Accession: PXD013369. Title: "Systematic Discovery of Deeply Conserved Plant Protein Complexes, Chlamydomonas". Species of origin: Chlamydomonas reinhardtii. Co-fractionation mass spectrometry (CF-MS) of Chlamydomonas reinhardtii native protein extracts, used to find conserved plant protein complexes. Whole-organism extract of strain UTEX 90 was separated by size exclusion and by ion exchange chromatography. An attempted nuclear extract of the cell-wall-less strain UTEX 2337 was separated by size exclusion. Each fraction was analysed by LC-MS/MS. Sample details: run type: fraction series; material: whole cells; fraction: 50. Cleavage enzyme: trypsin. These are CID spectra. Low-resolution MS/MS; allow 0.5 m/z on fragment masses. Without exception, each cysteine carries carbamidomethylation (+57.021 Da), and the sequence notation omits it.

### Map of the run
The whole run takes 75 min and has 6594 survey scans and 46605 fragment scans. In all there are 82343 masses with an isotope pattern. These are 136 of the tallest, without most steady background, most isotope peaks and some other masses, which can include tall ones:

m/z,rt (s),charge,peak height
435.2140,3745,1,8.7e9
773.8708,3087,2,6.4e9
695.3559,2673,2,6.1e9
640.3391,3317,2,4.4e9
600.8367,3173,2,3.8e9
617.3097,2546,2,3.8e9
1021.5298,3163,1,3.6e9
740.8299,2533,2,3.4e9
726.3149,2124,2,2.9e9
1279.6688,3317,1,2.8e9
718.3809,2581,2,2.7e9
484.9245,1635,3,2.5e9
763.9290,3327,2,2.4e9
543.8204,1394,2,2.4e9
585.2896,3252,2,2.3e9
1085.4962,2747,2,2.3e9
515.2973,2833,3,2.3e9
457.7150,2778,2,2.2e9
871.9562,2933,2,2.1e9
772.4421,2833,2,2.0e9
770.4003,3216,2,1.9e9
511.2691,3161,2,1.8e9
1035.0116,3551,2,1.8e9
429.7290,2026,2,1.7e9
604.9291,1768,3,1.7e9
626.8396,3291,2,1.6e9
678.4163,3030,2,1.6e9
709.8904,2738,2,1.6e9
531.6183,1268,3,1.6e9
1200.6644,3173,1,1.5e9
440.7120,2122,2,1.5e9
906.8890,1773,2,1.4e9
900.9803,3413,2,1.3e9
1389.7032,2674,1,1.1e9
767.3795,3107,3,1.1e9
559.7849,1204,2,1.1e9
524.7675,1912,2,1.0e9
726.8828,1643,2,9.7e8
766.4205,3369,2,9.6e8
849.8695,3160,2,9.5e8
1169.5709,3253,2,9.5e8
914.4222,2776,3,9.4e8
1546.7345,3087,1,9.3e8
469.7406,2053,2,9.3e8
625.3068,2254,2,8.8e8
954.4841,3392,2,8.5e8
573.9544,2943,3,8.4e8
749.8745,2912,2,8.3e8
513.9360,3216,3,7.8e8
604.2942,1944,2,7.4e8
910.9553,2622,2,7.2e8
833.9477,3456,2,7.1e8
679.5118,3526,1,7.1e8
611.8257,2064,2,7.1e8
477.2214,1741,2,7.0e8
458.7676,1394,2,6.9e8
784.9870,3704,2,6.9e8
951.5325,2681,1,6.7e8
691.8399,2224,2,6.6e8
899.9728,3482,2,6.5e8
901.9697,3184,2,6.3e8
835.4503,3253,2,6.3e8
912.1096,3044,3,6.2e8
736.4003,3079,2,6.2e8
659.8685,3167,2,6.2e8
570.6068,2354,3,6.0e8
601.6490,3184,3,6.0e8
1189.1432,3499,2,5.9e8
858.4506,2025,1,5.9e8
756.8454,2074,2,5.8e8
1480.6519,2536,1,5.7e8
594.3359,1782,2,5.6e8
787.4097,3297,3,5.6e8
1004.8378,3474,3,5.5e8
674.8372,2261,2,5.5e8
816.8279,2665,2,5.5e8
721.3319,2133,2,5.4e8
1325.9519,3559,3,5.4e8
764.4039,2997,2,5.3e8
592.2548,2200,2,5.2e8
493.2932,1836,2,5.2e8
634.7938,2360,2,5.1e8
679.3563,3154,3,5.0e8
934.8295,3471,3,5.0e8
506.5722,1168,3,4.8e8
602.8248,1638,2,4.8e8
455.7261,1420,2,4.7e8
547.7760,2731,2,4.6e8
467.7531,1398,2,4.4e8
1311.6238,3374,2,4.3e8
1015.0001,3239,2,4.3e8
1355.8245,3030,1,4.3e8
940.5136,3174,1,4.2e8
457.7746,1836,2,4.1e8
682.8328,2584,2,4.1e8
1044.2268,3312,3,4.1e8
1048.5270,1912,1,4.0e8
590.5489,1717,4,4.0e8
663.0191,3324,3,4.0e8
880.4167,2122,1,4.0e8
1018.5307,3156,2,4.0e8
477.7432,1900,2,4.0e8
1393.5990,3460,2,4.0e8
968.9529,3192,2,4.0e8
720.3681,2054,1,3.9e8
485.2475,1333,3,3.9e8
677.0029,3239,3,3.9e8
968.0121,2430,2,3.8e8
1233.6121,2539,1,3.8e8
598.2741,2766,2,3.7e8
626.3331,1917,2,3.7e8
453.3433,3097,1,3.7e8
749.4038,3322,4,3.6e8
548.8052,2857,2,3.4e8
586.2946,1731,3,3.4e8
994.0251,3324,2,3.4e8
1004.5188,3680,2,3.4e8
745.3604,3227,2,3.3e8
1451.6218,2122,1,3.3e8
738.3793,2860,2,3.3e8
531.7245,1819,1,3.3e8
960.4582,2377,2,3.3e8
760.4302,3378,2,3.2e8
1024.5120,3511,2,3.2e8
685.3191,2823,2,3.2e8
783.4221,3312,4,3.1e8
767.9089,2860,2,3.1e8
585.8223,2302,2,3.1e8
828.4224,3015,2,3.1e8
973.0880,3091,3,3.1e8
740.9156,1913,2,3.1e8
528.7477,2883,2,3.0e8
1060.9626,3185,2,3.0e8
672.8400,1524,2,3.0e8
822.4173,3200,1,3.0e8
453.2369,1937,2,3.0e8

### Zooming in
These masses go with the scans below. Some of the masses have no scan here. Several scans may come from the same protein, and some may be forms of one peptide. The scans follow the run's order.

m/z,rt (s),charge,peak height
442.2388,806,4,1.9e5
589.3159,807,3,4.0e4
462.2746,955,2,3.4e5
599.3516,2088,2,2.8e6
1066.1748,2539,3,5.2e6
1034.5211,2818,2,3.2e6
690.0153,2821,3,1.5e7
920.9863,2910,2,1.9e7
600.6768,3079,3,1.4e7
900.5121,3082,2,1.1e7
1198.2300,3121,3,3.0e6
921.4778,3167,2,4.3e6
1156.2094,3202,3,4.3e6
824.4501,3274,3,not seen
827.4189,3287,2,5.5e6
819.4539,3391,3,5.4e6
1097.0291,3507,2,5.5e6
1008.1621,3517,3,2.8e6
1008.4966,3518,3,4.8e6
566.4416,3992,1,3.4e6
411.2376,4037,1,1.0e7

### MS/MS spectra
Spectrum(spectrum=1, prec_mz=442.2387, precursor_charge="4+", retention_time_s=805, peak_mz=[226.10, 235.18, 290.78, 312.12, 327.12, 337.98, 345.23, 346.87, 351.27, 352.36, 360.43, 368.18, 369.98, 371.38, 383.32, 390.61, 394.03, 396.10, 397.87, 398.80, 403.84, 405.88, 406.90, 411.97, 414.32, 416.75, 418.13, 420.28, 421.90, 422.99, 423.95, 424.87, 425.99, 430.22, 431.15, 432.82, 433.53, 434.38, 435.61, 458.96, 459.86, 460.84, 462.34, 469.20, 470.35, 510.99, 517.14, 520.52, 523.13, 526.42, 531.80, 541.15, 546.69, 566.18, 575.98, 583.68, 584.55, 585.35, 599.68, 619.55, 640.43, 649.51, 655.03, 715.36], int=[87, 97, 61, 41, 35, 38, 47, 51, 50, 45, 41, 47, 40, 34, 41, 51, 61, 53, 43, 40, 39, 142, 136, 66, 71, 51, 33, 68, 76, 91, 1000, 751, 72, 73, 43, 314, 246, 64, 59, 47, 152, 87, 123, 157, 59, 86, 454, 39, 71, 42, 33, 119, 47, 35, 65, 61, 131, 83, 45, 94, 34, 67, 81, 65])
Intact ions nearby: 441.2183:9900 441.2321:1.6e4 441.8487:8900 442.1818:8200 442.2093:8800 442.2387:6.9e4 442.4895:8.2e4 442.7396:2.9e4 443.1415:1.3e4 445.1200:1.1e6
Peaks accounted for: {"469.20": "y4", "235.18": "y4++", "619.55": "y11++", "655.03": "y12++", "715.36": "b7", "433.53": "b12+++", "226.10": "y2-H2O", "470.35": "y4 isotope"}
Rank 1: AKEEAADKPVEEPKPK
Confidence: 99%
From: RCC1-like domain-containing protein (CHLRE_12g498450v5, A8JGJ7)

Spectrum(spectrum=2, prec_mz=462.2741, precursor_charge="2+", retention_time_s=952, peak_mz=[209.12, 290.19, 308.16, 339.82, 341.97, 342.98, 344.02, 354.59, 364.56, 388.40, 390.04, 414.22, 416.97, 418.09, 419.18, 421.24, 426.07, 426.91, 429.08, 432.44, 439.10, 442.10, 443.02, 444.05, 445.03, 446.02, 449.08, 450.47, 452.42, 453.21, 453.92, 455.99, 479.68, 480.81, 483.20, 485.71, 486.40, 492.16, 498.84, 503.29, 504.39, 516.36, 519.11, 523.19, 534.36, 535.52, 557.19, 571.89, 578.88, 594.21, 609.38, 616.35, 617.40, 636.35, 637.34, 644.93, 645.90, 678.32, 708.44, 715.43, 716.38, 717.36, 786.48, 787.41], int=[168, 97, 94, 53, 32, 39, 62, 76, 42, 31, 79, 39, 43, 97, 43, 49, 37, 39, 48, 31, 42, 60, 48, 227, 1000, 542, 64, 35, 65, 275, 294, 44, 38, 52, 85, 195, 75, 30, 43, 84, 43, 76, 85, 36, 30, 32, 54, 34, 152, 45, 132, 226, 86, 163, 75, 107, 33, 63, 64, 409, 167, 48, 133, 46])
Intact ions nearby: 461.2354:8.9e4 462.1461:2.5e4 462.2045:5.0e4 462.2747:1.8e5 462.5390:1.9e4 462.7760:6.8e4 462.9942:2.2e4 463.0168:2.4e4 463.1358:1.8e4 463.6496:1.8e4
Peaks accounted for: {"503.29": "y4", "616.35": "y5", "715.43": "y6", "786.48": "y7", "209.12": "b2", "308.16": "b3", "421.24": "b4", "534.36": "b5", "290.19": "b3-H2O", "516.36": "b5-H2O", "453.21": "precursor-H2O++", "716.38": "y6 isotope", "787.41": "y7 isotope"}
Rank 1: HAVLLTNR
Confidence: 99%
From: RCC1-like domain-containing protein (CHLRE_12g498450v5, A8JGJ7)

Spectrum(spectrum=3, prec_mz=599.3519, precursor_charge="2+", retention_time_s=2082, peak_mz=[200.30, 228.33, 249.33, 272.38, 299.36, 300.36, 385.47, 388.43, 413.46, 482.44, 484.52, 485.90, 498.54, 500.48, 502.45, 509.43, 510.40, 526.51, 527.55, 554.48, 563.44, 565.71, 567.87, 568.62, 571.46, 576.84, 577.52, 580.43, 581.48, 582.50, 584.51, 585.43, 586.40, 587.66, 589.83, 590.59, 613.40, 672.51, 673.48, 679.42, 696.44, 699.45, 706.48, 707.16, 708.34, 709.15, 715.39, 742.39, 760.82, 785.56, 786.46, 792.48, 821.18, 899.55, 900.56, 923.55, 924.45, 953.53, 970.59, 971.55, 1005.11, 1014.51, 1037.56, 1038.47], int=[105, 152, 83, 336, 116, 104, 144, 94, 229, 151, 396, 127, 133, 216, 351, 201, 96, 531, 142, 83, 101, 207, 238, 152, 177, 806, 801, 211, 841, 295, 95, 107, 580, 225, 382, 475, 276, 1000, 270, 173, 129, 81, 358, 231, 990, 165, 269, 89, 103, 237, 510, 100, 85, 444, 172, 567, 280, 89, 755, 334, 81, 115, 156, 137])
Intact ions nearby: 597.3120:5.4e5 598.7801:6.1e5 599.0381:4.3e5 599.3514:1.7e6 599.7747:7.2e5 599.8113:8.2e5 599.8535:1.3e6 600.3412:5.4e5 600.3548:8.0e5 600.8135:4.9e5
Peaks accounted for: no assignments
Rank 1: no reliable match

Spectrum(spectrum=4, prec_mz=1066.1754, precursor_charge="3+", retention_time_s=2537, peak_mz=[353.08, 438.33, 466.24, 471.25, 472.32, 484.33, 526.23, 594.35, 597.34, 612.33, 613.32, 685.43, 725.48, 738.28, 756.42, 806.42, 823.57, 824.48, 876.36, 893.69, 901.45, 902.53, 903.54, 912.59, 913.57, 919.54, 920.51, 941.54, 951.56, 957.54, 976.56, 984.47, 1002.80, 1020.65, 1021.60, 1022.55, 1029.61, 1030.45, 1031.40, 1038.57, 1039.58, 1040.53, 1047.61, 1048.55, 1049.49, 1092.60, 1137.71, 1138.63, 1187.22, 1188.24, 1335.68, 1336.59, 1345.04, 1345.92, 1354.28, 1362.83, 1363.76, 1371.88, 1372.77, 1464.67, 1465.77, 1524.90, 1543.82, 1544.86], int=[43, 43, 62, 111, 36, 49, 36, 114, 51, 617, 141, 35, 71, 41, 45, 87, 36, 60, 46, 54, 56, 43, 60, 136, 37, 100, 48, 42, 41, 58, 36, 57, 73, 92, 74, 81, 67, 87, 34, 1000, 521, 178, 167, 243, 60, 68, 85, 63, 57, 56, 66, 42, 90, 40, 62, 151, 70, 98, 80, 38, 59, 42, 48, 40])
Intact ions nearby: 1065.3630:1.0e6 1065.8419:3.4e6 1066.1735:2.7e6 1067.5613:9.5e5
Peaks accounted for: {"471.25": "y5", "685.43": "y7", "756.42": "y8", "941.54": "y10", "1038.57": "y11", "1137.71": "y12", "1371.88": "y14", "1543.82": "y16", "893.69": "y18++", "957.54": "y19++", "1022.55": "y20++", "1187.22": "y23++", "1345.04": "y25++", "912.59": "b16++", "1029.61": "b18++", "1362.83": "b25++", "1524.90": "b29++", "1048.55": "b9-NH3", "1020.65": "b18-H2O++ or y11-H2O", "472.32": "y5 isotope", "1039.58": "y11 isotope", "1049.49": "b9-NH3 isotope", "1138.63": "y12 isotope", "1372.77": "y14 isotope", "1544.86": "y16 isotope"}
Rank 1: TSGTCWENESEKNKGDSFVPGQATLPGGLK at M+2
Confidence: 90%
From: RCC1-like domain-containing protein (CHLRE_12g498450v5, A8JGJ7)

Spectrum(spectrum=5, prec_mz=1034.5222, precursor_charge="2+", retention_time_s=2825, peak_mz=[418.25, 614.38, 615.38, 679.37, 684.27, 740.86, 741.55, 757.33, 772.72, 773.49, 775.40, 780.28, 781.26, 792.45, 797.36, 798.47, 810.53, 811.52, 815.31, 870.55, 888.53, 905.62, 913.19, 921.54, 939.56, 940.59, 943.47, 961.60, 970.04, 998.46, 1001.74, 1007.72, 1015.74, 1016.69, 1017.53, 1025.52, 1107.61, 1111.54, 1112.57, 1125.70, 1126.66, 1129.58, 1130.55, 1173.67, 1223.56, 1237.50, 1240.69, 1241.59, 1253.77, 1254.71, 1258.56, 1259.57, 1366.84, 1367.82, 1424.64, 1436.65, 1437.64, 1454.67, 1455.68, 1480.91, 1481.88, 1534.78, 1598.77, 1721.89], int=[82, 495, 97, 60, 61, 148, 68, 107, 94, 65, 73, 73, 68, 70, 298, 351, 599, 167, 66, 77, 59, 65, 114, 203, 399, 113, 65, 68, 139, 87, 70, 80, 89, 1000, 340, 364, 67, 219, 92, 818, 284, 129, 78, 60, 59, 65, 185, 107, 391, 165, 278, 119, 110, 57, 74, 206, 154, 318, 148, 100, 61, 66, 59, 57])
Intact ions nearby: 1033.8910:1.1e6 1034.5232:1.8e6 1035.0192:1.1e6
Peaks accounted for: {"418.25": "y4", "614.38": "y6", "810.53": "y8", "939.56": "y9", "1125.70": "y10", "1253.77": "y11", "1366.84": "y12", "1480.91": "y13", "740.86": "y13++", "798.47": "y14++", "913.19": "y16++", "970.04": "y17++", "815.31": "b7", "943.47": "b8", "1129.58": "b9", "1258.56": "b10", "1454.67": "b12", "1721.89": "b15", "792.45": "y8-H2O", "921.54": "y9-H2O", "1107.61": "y10-H2O", "684.27": "b6-H2O", "797.36": "b7-H2O", "1111.54": "b9-H2O", "1240.69": "b10-H2O", "1436.65": "b12-H2O", "1534.78": "b13-NH3", "1025.52": "precursor-H2O++", "615.38": "y6 isotope", "811.52": "y8 isotope", "940.59": "y9 isotope", "1112.57": "b9-H2O isotope", "1126.66": "y10 isotope", "1130.55": "b9 isotope", "1241.59": "b10-H2O isotope", "1254.71": "y11 isotope", "1259.57": "b10 isotope", "1367.82": "y12 isotope", "1455.68": "b12 isotope", "1481.88": "y13 isotope"}
Rank 1: ENNDDNLKWEPVPVASLK
Confidence: 99%
From: RCC1-like domain-containing protein (CHLRE_12g498450v5, A8JGJ7)

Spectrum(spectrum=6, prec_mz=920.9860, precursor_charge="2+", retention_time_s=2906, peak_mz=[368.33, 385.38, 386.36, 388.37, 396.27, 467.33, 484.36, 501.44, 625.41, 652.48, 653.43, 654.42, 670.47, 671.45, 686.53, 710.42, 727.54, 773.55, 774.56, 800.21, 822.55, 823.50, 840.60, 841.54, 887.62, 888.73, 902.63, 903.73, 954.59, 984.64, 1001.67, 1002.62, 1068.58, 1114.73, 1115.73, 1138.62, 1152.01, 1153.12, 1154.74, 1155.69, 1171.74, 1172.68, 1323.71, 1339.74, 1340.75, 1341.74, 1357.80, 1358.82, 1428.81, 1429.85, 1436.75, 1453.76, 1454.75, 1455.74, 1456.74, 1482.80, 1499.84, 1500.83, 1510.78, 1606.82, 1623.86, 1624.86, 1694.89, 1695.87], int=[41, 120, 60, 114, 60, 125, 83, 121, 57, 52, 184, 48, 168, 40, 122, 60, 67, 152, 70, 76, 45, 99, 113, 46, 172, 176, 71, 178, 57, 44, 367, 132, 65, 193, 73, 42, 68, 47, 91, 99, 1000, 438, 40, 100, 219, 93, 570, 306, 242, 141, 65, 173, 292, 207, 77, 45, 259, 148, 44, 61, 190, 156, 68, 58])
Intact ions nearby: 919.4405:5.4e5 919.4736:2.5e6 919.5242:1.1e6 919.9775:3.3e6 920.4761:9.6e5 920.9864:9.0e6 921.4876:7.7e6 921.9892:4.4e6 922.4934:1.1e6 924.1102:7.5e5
Peaks accounted for: {"388.37": "y4", "501.44": "y5", "686.53": "y7", "773.55": "y8", "887.62": "y9", "1001.67": "y10", "1114.73": "y11", "1171.74": "y12", "1357.80": "y13", "1428.81": "y14", "1499.84": "y15", "800.21": "y16++", "484.36": "b6", "670.47": "b7", "727.54": "b8", "840.60": "b9", "954.59": "b10", "1068.58": "b11", "1155.69": "b12", "1340.75": "b14", "1453.76": "b15", "1510.78": "b16", "1623.86": "b17", "1694.89": "b18", "984.64": "y10-NH3", "1154.74": "y12-NH3", "1339.74": "y13-H2O", "396.27": "b5-NH3", "467.33": "b6-NH3", "652.48": "b7-H2O", "653.43": "b7-NH3", "710.42": "b8-NH3", "822.55": "b9-H2O", "823.50": "b9-NH3", "1138.62": "b12-NH3", "1323.71": "b14-NH3", "1436.75": "b15-NH3", "1606.82": "b17-NH3", "385.38": "a5", "654.42": "b7-NH3 isotope", "671.45": "b7 isotope", "774.56": "y8 isotope", "841.54": "b9 isotope", "1002.62": "y10 isotope", "1115.73": "y11 isotope", "1172.68": "y12 isotope", "1341.74": "b14 isotope", "1358.82": "y13 isotope", "1429.85": "y14 isotope", "1500.83": "y15 isotope", "1624.86": "b17 isotope", "1695.87": "b18 isotope"}
Rank 1: NGAVAAWGLNNSGQLGIAK
Confidence: 99%
From: RCC1-like domain-containing protein (CHLRE_12g498450v5, A8JGJ7)

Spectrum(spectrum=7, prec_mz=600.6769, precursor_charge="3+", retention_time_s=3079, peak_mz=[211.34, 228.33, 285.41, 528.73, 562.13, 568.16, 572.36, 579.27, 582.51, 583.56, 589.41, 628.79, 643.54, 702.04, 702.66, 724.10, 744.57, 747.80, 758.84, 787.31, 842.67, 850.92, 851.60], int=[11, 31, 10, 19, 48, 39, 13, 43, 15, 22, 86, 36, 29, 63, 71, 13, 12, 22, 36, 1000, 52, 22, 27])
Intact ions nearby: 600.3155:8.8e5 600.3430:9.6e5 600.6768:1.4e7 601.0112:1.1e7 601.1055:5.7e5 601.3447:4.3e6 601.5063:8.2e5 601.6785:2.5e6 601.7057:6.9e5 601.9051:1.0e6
Peaks accounted for: {"702.04": "y11++", "758.84": "y12++", "787.31": "y13++", "850.92": "y14++", "228.33": "b2"}
Rank 1: VQGLFIQVWKPESLR
Confidence: 90%
From: RCC1-like domain-containing protein (CHLRE_12g498450v5, A8JGJ7)

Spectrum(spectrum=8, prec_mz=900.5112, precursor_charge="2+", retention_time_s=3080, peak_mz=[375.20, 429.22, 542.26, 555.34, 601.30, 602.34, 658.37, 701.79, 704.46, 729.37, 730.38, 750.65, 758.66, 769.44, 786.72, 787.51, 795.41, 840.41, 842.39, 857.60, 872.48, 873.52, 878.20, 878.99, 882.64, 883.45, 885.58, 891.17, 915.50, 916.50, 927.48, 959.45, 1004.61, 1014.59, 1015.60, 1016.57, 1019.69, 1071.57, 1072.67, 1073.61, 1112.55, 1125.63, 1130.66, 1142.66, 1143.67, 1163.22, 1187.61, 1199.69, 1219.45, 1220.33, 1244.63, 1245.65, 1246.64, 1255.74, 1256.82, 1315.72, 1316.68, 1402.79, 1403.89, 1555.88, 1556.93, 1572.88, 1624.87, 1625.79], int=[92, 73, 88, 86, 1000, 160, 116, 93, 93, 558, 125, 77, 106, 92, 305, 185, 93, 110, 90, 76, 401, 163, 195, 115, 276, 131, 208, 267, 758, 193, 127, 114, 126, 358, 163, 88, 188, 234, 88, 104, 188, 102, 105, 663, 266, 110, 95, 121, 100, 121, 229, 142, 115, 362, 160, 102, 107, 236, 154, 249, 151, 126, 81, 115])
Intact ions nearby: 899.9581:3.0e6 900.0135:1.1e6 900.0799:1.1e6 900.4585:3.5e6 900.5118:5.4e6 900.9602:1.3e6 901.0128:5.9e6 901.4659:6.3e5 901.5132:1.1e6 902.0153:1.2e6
Peaks accounted for: {"375.20": "y3", "601.30": "y5", "729.37": "y6", "915.50": "y7", "1014.59": "y8", "1142.66": "y9", "1255.74": "y10", "1402.79": "y11", "758.66": "y12++", "1572.88": "y13", "786.72": "y13++", "658.37": "b6", "885.58": "b8", "1071.57": "b9", "1199.69": "b10", "1625.79": "b14", "1125.63": "y9-NH3", "1555.88": "y13-NH3", "769.44": "b7-NH3", "857.60": "a8", "602.34": "y5 isotope", "730.38": "y6 isotope", "916.50": "y7 isotope", "1015.60": "y8 isotope", "1072.67": "b9 isotope", "1143.67": "y9 isotope", "1256.82": "y10 isotope", "1403.89": "y11 isotope", "1556.93": "y13-NH3 isotope"}
Rank 1: VQGLFIQVWKPESLR
Confidence: 99%
From: RCC1-like domain-containing protein (CHLRE_12g498450v5, A8JGJ7)

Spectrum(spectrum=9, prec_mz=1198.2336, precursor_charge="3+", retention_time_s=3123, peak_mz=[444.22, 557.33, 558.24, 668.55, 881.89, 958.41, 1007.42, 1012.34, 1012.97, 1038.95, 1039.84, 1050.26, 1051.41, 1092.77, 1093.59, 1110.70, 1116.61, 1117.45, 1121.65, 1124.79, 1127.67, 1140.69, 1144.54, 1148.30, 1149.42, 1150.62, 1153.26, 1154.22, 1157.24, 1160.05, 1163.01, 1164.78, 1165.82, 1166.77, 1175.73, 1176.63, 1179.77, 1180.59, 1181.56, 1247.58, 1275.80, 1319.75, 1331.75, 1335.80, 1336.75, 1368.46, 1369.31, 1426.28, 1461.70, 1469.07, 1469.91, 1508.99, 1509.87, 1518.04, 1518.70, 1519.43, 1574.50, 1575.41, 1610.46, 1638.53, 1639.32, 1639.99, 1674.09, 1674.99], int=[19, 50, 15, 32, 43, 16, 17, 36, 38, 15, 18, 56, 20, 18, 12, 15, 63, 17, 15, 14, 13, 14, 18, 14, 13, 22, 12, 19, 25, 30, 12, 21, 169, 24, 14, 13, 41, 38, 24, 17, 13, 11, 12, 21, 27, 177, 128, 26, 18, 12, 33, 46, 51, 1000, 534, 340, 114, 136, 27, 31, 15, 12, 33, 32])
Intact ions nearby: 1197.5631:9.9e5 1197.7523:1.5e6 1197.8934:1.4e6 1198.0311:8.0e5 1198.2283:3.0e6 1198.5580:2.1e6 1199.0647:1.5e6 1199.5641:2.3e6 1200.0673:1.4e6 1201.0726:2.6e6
Peaks accounted for: {"1335.80": "y11", "1368.46": "y24++", "1518.04": "y27++", "1012.34": "y27+++", "1574.50": "y28++", "1638.53": "y30++", "1674.09": "y31++", "557.33": "b6", "1518.70": "y13-NH3", "558.24": "b6 isotope"}
Rank 1: MLAGALPSDPMEGEDGEEPESLPQFNVSYKPQK at M+2
Confidence: 80%
From: Uncharacterized protein (CHLRE_09g409350v5, A0A2K3DFI2), if the peptide is right

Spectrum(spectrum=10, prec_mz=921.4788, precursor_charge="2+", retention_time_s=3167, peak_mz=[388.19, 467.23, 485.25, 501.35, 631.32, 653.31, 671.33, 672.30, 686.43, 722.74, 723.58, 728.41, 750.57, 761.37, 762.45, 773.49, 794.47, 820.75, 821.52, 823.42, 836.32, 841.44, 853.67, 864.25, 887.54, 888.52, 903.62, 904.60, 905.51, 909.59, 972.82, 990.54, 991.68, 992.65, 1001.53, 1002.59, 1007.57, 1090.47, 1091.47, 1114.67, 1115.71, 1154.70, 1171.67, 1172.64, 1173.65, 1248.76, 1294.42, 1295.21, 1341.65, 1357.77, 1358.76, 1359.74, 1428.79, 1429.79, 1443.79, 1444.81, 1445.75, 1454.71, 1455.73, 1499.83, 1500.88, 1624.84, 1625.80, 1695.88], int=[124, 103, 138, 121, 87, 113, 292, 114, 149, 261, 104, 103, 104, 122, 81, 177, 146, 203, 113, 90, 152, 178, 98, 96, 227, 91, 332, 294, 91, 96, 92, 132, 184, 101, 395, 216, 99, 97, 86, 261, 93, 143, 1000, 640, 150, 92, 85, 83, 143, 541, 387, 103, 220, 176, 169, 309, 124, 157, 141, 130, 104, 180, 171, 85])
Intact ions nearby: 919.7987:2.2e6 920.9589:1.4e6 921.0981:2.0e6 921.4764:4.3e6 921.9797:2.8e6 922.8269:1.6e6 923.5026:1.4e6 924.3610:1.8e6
Against scan 6, the neutral mass is about 0.99 Da heavier. The peaks in common include that scan's y8, y9, y10, y11, y12, y13, y14 and y15.
Peaks accounted for: {"388.19": "y4", "501.35": "y5", "686.43": "y7", "773.49": "y8", "887.54": "y9", "1001.53": "y10", "1114.67": "y11", "1171.67": "y12", "1357.77": "y13", "1428.79": "y14", "1499.83": "y15", "750.57": "y15++", "864.25": "y18++", "485.25": "b6", "671.33": "b7", "728.41": "b8", "841.44": "b9", "1341.65": "b14", "1454.71": "b15", "1624.84": "b17", "1695.88": "b18", "467.23": "b6-H2O", "653.31": "b7-H2O", "823.42": "b9-H2O", "672.30": "b7 isotope", "888.52": "y9 isotope", "1002.59": "y10 isotope", "1115.71": "y11 isotope", "1172.64": "y12 isotope", "1358.76": "y13 isotope", "1429.79": "y14 isotope", "1455.73": "b15 isotope", "1500.88": "y15 isotope", "1625.80": "b17 isotope"}
Rank 1: N[Deamidated]GAVAAWGLNNSGQLGIAK
Confidence: 95%
From: RCC1-like domain-containing protein (CHLRE_12g498450v5, A8JGJ7)

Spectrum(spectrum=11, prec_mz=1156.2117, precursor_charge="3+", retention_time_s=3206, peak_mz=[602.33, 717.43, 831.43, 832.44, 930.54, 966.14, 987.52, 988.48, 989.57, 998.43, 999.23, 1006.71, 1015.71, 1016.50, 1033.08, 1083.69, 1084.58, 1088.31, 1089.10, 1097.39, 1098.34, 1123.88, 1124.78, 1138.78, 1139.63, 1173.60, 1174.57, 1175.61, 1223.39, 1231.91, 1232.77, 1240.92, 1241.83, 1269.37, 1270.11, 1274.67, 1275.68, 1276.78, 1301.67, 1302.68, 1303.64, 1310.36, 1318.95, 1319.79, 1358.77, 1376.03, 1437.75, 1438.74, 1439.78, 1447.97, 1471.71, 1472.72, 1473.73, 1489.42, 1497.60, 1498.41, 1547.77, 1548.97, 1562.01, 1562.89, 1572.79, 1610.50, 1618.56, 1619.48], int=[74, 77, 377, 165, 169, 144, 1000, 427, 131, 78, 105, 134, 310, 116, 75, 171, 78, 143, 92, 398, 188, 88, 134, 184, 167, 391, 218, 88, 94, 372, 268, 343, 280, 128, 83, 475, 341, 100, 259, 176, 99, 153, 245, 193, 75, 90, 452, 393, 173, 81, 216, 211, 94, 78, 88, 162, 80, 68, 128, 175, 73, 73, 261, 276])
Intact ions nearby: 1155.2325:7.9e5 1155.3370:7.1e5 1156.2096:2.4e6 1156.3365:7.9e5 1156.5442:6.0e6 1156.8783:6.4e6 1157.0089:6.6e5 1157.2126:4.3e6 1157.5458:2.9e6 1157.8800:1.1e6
Peaks accounted for: {"602.33": "y6", "717.43": "y7", "831.43": "y8", "930.54": "y9", "987.52": "y10", "1173.60": "y11", "1274.67": "y12", "1437.75": "y13", "1083.69": "y21++", "1447.97": "y28++", "1301.67": "b12", "1471.71": "b14", "1572.79": "b15", "966.14": "b19++", "1015.71": "b20++", "1097.39": "b21++", "1240.92": "b23++", "1269.37": "b24++", "1318.95": "b25++", "1376.03": "b26++", "1562.01": "b30++", "1618.56": "b31++", "1006.71": "b20-H2O++", "1138.78": "b22-H2O++", "1497.60": "b28++ or y29++", "832.44": "y8 isotope", "988.48": "y10 isotope", "1174.57": "y11 isotope", "1275.68": "y12 isotope", "1302.68": "b12 isotope", "1438.74": "y13 isotope", "1472.72": "b14 isotope"}
Rank 1: FVQVVCGGMHSVGLTADGDVYTWGVNDEGALGR
Confidence: 99%
From: RCC1-like domain-containing protein (CHLRE_12g498450v5, A8JGJ7)

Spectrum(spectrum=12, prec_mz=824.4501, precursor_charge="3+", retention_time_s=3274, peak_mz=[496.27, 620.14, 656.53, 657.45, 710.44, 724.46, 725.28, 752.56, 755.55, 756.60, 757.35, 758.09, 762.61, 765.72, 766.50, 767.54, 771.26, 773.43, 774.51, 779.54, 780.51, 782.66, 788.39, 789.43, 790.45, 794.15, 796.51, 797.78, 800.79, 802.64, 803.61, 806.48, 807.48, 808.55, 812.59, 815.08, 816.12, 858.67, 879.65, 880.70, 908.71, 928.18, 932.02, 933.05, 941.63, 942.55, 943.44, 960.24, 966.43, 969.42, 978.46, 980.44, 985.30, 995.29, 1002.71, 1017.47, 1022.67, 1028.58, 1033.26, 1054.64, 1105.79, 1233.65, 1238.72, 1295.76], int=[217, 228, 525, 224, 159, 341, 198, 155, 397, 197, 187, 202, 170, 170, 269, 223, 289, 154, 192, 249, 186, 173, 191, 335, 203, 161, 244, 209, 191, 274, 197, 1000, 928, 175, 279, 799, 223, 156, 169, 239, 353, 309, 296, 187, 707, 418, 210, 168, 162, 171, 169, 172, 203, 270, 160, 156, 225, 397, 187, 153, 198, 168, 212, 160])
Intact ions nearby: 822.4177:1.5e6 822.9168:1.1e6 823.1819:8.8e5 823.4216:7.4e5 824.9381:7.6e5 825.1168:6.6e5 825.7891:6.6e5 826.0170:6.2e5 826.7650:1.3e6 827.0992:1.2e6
Peaks accounted for: {"656.53": "y6", "755.55": "y7", "941.63": "y8", "1054.64": "y9", "1238.72": "y11", "620.14": "y11++", "1295.76": "y12", "1033.26": "y19++", "1233.65": "b11", "908.71": "b16++", "657.45": "y6 isotope", "756.60": "y7 isotope", "942.55": "y8 isotope"}
Rank 1: YKDPQLNAM[Oxidation]VGPSLWVPLSIVK
Confidence: 90%
From: Uncharacterized protein (CHLRE_03g146167v5, A8J2X8)

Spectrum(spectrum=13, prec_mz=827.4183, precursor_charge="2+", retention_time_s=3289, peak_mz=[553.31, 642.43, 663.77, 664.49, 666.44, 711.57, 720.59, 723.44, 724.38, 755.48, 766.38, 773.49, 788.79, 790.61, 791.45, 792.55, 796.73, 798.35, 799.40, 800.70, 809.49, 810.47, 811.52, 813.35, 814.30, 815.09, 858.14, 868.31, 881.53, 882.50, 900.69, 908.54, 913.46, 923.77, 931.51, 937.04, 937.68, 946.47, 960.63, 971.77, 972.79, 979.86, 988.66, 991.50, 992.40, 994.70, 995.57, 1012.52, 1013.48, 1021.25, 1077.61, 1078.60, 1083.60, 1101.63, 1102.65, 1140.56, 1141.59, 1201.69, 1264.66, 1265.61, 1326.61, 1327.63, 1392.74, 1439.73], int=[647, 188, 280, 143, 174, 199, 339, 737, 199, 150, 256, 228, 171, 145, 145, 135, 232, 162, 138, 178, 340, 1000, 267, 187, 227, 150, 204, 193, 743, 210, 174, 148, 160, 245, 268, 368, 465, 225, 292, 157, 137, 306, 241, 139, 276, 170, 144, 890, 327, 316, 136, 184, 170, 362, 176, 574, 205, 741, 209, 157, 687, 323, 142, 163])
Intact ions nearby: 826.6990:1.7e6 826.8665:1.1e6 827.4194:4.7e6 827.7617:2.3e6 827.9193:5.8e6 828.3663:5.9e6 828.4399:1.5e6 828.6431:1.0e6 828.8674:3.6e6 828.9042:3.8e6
Peaks accounted for: {"553.31": "y4", "666.44": "y5", "723.44": "y6", "810.47": "y7", "881.53": "y8", "1012.52": "y9", "1140.56": "y10", "1326.61": "y11", "1439.73": "y12", "720.59": "y12++", "642.43": "b5", "773.49": "b6", "931.51": "b8", "988.66": "b9", "1101.63": "b10", "1264.66": "b11", "1392.74": "b12", "755.48": "b6-H2O", "913.46": "b8-H2O", "1083.60": "b10-H2O", "724.38": "y6 isotope", "811.52": "y7 isotope", "882.50": "y8 isotope", "1013.48": "y9 isotope", "1102.65": "b10 isotope", "1141.59": "y10 isotope", "1265.61": "b11 isotope", "1327.63": "y11 isotope"}
Rank 1: TLIWQMASGLYQDK
Confidence: 99%
From: Uncharacterized protein (CHLRE_03g146167v5, A8J2X8)

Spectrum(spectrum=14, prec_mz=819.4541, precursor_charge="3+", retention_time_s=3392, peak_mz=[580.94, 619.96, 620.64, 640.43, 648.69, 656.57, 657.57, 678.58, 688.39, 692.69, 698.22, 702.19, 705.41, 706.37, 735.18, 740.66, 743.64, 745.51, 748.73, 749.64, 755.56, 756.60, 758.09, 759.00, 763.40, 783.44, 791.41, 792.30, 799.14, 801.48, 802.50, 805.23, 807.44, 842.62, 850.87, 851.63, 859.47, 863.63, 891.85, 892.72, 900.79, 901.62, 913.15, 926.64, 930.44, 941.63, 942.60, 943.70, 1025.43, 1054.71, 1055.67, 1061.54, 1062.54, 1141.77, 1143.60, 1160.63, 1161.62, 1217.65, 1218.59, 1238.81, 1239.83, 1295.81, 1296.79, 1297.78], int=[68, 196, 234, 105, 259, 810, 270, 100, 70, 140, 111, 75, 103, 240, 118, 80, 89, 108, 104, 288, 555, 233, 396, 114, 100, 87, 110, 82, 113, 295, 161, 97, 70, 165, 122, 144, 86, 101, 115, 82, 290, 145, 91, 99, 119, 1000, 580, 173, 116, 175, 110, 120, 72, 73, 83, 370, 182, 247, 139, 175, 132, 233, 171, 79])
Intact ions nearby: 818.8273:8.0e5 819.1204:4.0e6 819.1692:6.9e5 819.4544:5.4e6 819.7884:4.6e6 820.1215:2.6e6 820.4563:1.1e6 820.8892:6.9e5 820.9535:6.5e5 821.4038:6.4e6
Peaks accounted for: {"656.57": "y6", "755.56": "y7", "941.63": "y8", "1054.71": "y9", "1141.77": "y10", "1238.81": "y11", "619.96": "y11++", "1295.81": "y12", "698.22": "y13++", "763.40": "y14++", "799.14": "y15++", "1025.43": "y19++", "745.51": "b6", "859.47": "b7", "930.44": "b8", "1061.54": "b9", "1160.63": "b10", "580.94": "b10++", "1217.65": "b11", "758.09": "b14++", "900.79": "b16++", "1143.60": "b10-NH3", "657.57": "y6 isotope", "756.60": "y7 isotope", "942.60": "y8 isotope", "1055.67": "y9 isotope", "1062.54": "b9 isotope", "1161.62": "b10 isotope", "1218.59": "b11 isotope", "1239.83": "y11 isotope", "1296.79": "y12 isotope"}
Rank 1: YKDPQLNAMVGPSLWVPLSIVK at M+1
Confidence: 99%
From: Uncharacterized protein (CHLRE_03g146167v5, A8J2X8)

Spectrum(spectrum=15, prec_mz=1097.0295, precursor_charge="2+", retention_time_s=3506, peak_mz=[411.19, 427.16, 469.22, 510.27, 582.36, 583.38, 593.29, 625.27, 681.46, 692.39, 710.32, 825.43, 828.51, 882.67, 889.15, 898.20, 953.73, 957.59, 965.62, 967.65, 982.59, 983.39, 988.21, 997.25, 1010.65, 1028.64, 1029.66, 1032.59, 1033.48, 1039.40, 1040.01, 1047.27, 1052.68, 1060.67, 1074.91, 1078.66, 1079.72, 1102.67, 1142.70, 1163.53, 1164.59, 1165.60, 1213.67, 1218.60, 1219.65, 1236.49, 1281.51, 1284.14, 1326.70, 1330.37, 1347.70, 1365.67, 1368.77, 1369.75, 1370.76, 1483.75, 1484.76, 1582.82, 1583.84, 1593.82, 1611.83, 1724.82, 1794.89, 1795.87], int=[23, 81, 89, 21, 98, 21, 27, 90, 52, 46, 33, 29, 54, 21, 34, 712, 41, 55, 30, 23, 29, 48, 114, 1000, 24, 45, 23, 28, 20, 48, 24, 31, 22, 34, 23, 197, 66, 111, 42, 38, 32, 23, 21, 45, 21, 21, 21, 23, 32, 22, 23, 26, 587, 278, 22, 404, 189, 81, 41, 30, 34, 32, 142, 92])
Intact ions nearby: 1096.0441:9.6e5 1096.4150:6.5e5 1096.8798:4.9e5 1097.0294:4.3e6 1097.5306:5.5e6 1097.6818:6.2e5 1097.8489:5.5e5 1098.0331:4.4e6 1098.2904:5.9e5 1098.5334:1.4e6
Peaks accounted for: {"469.22": "y3", "582.36": "y4", "681.46": "y5", "828.51": "y6", "957.59": "y7", "1028.64": "y8", "1142.70": "y9", "1368.77": "y11", "1483.75": "y12", "1582.82": "y13", "1794.89": "y15", "898.20": "y15++", "997.25": "y17++", "1032.59": "y18++", "710.32": "b7", "825.43": "b8", "1236.49": "b12", "1365.67": "b13", "1611.83": "b15", "1724.82": "b16", "1010.65": "y8-H2O", "988.21": "y17-H2O++", "593.29": "b6-H2O", "692.39": "b7-H2O", "1218.60": "b12-H2O", "1347.70": "b13-H2O", "1593.82": "b15-H2O", "1029.66": "y8 isotope", "1369.75": "y11 isotope", "1484.76": "y12 isotope", "1795.87": "y15 isotope"}
Rank 1: EAPTPDVDPENAEFVIFFR
Confidence: 99%
From: Uncharacterized protein (CHLRE_03g146167v5, A8J2X8)

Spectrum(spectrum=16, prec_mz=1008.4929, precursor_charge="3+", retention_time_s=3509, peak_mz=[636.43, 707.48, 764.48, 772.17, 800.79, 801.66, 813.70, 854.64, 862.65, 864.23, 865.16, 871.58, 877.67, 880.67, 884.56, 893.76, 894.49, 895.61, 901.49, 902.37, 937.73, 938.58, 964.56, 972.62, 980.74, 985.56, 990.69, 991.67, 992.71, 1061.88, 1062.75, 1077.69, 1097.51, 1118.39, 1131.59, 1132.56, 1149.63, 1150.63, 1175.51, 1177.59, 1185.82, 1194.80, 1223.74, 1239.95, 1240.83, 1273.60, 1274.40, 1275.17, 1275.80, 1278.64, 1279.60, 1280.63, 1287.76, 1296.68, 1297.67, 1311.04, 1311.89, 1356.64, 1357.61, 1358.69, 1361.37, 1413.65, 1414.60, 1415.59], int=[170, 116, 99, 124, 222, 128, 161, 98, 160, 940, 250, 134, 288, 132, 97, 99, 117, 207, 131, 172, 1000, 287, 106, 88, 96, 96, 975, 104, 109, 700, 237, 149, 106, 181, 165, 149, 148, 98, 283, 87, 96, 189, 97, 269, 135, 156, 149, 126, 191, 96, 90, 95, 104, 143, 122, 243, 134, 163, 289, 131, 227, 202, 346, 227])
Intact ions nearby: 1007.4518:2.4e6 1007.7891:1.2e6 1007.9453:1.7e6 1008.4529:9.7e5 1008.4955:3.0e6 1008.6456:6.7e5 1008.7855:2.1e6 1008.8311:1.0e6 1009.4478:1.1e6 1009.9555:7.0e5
Peaks accounted for: {"772.17": "y14++", "864.23": "y16++", "937.73": "y17++", "1061.88": "y19++", "1118.39": "y20++", "1239.95": "y22++", "1361.37": "y25++", "901.49": "b8", "1149.63": "b10", "1296.68": "b11", "1278.64": "b11-H2O", "1150.63": "b10 isotope", "1279.60": "b11-H2O isotope", "1297.67": "b11 isotope"}
Rank 1: DWTAAENLTFFPSPEDLGETGLDQLKK at M+1
Confidence: 65%
Other candidates: DWTAAEN[Deamidated]LTFFPSPEDLGETGLDQLKK [15%]; DWTAAENLTFFPSPEDLGETGLDQ[Deamidated]LKK [5%]
Deamidation and a 13C precursor both add about 1 Da.
From: Uncharacterized protein (CHLRE_03g146167v5, A8J2X8)

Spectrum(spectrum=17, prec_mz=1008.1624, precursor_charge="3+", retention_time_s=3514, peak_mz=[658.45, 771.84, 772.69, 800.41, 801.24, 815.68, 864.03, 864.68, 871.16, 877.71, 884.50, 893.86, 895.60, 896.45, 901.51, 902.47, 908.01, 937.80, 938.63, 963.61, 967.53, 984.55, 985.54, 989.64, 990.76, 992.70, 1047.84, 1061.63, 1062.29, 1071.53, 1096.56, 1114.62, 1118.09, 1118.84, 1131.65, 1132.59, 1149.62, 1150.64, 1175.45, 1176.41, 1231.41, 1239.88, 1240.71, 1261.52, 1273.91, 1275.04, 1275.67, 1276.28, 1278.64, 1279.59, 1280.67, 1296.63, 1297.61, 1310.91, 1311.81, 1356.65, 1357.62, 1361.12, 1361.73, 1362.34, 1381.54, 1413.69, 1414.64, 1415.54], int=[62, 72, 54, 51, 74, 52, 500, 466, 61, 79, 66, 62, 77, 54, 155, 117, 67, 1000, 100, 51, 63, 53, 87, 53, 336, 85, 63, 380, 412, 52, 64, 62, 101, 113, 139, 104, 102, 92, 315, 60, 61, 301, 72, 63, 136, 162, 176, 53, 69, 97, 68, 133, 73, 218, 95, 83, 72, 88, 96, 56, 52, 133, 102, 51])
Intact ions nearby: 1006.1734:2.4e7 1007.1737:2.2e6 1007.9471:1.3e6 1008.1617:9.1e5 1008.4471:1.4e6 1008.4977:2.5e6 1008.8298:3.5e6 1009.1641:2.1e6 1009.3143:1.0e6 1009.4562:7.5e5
Peaks accounted for: {"815.68": "y15++", "864.03": "y16++", "937.80": "y17++", "1061.63": "y19++", "1118.09": "y20++", "1175.45": "y21++", "1239.88": "y22++", "1275.04": "y23++", "1310.91": "y24++", "1361.12": "y25++", "901.51": "b8", "1149.62": "b10", "1296.63": "b11", "984.55": "b9-H2O", "985.54": "b9-NH3", "1278.64": "b11-H2O", "1279.59": "b11-NH3", "1150.64": "b10 isotope", "1280.67": "b11-NH3 isotope", "1297.61": "b11 isotope"}
Rank 1: DWTAAENLTFFPSPEDLGETGLDQLKK
Confidence: 99%
From: Uncharacterized protein (CHLRE_03g146167v5, A8J2X8)

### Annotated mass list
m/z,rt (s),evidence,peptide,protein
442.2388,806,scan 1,AKEEAADKPVEEPKPK,RCC1-like domain-containing protein (A8JGJ7)
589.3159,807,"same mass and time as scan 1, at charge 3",AKEEAADKPVEEPKPK,RCC1-like domain-containing protein (A8JGJ7)
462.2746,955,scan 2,HAVLLTNR,RCC1-like domain-containing protein (A8JGJ7)
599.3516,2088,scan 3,unassigned,-
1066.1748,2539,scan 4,TSGTCWENESEKNKGDSFVPGQATLPGGLK at M+2,RCC1-like domain-containing protein (A8JGJ7)
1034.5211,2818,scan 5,ENNDDNLKWEPVPVASLK,RCC1-like domain-containing protein (A8JGJ7)
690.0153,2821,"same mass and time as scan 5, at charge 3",ENNDDNLKWEPVPVASLK,RCC1-like domain-containing protein (A8JGJ7)
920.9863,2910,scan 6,NGAVAAWGLNNSGQLGIAK,RCC1-like domain-containing protein (A8JGJ7)
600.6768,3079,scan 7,VQGLFIQVWKPESLR,RCC1-like domain-containing protein (A8JGJ7)
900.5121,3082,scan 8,VQGLFIQVWKPESLR,RCC1-like domain-containing protein (A8JGJ7)
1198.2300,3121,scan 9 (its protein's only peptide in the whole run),MLAGALPSDPMEGEDGEEPESLPQFNVSYKPQK at M+2 (uncertain),"Uncharacterized protein (A0A2K3DFI2), if the peptide is right (rests on one peptide)"
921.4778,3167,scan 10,N[Deamidated]GAVAAWGLNNSGQLGIAK,RCC1-like domain-containing protein (A8JGJ7)
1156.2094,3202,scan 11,FVQVVCGGMHSVGLTADGDVYTWGVNDEGALGR,RCC1-like domain-containing protein (A8JGJ7)
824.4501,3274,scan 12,YKDPQLNAM[Oxidation]VGPSLWVPLSIVK,Uncharacterized protein (A8J2X8)
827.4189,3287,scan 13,TLIWQMASGLYQDK,Uncharacterized protein (A8J2X8)
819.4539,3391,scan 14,YKDPQLNAMVGPSLWVPLSIVK at M+1,Uncharacterized protein (A8J2X8)
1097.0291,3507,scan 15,EAPTPDVDPENAEFVIFFR,Uncharacterized protein (A8J2X8)
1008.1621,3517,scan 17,DWTAAENLTFFPSPEDLGETGLDQLKK,Uncharacterized protein (A8J2X8)
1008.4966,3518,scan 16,DWTAAENLTFFPSPEDLGETGLDQLKK at M+1 (uncertain),Uncharacterized protein (A8J2X8)
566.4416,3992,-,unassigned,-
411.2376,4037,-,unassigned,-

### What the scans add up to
- Scans 1, 2, 4, 5, 6, 7, 8, 10 and 11: 7 peptides of RCC1-like domain-containing protein (CHLRE_12g498450v5, A8JGJ7). These scans cover residues 15-30, 142-174, 176-205, 247-261, 273-280 and 347-383 of its 606 residues.
- Scans 12, 13, 14, 15, 16 and 17: 4 peptides of Uncharacterized protein (CHLRE_03g146167v5, A8J2X8). These scans cover residues 66-84, 88-109, 133-146 and 182-208 of its 223 residues.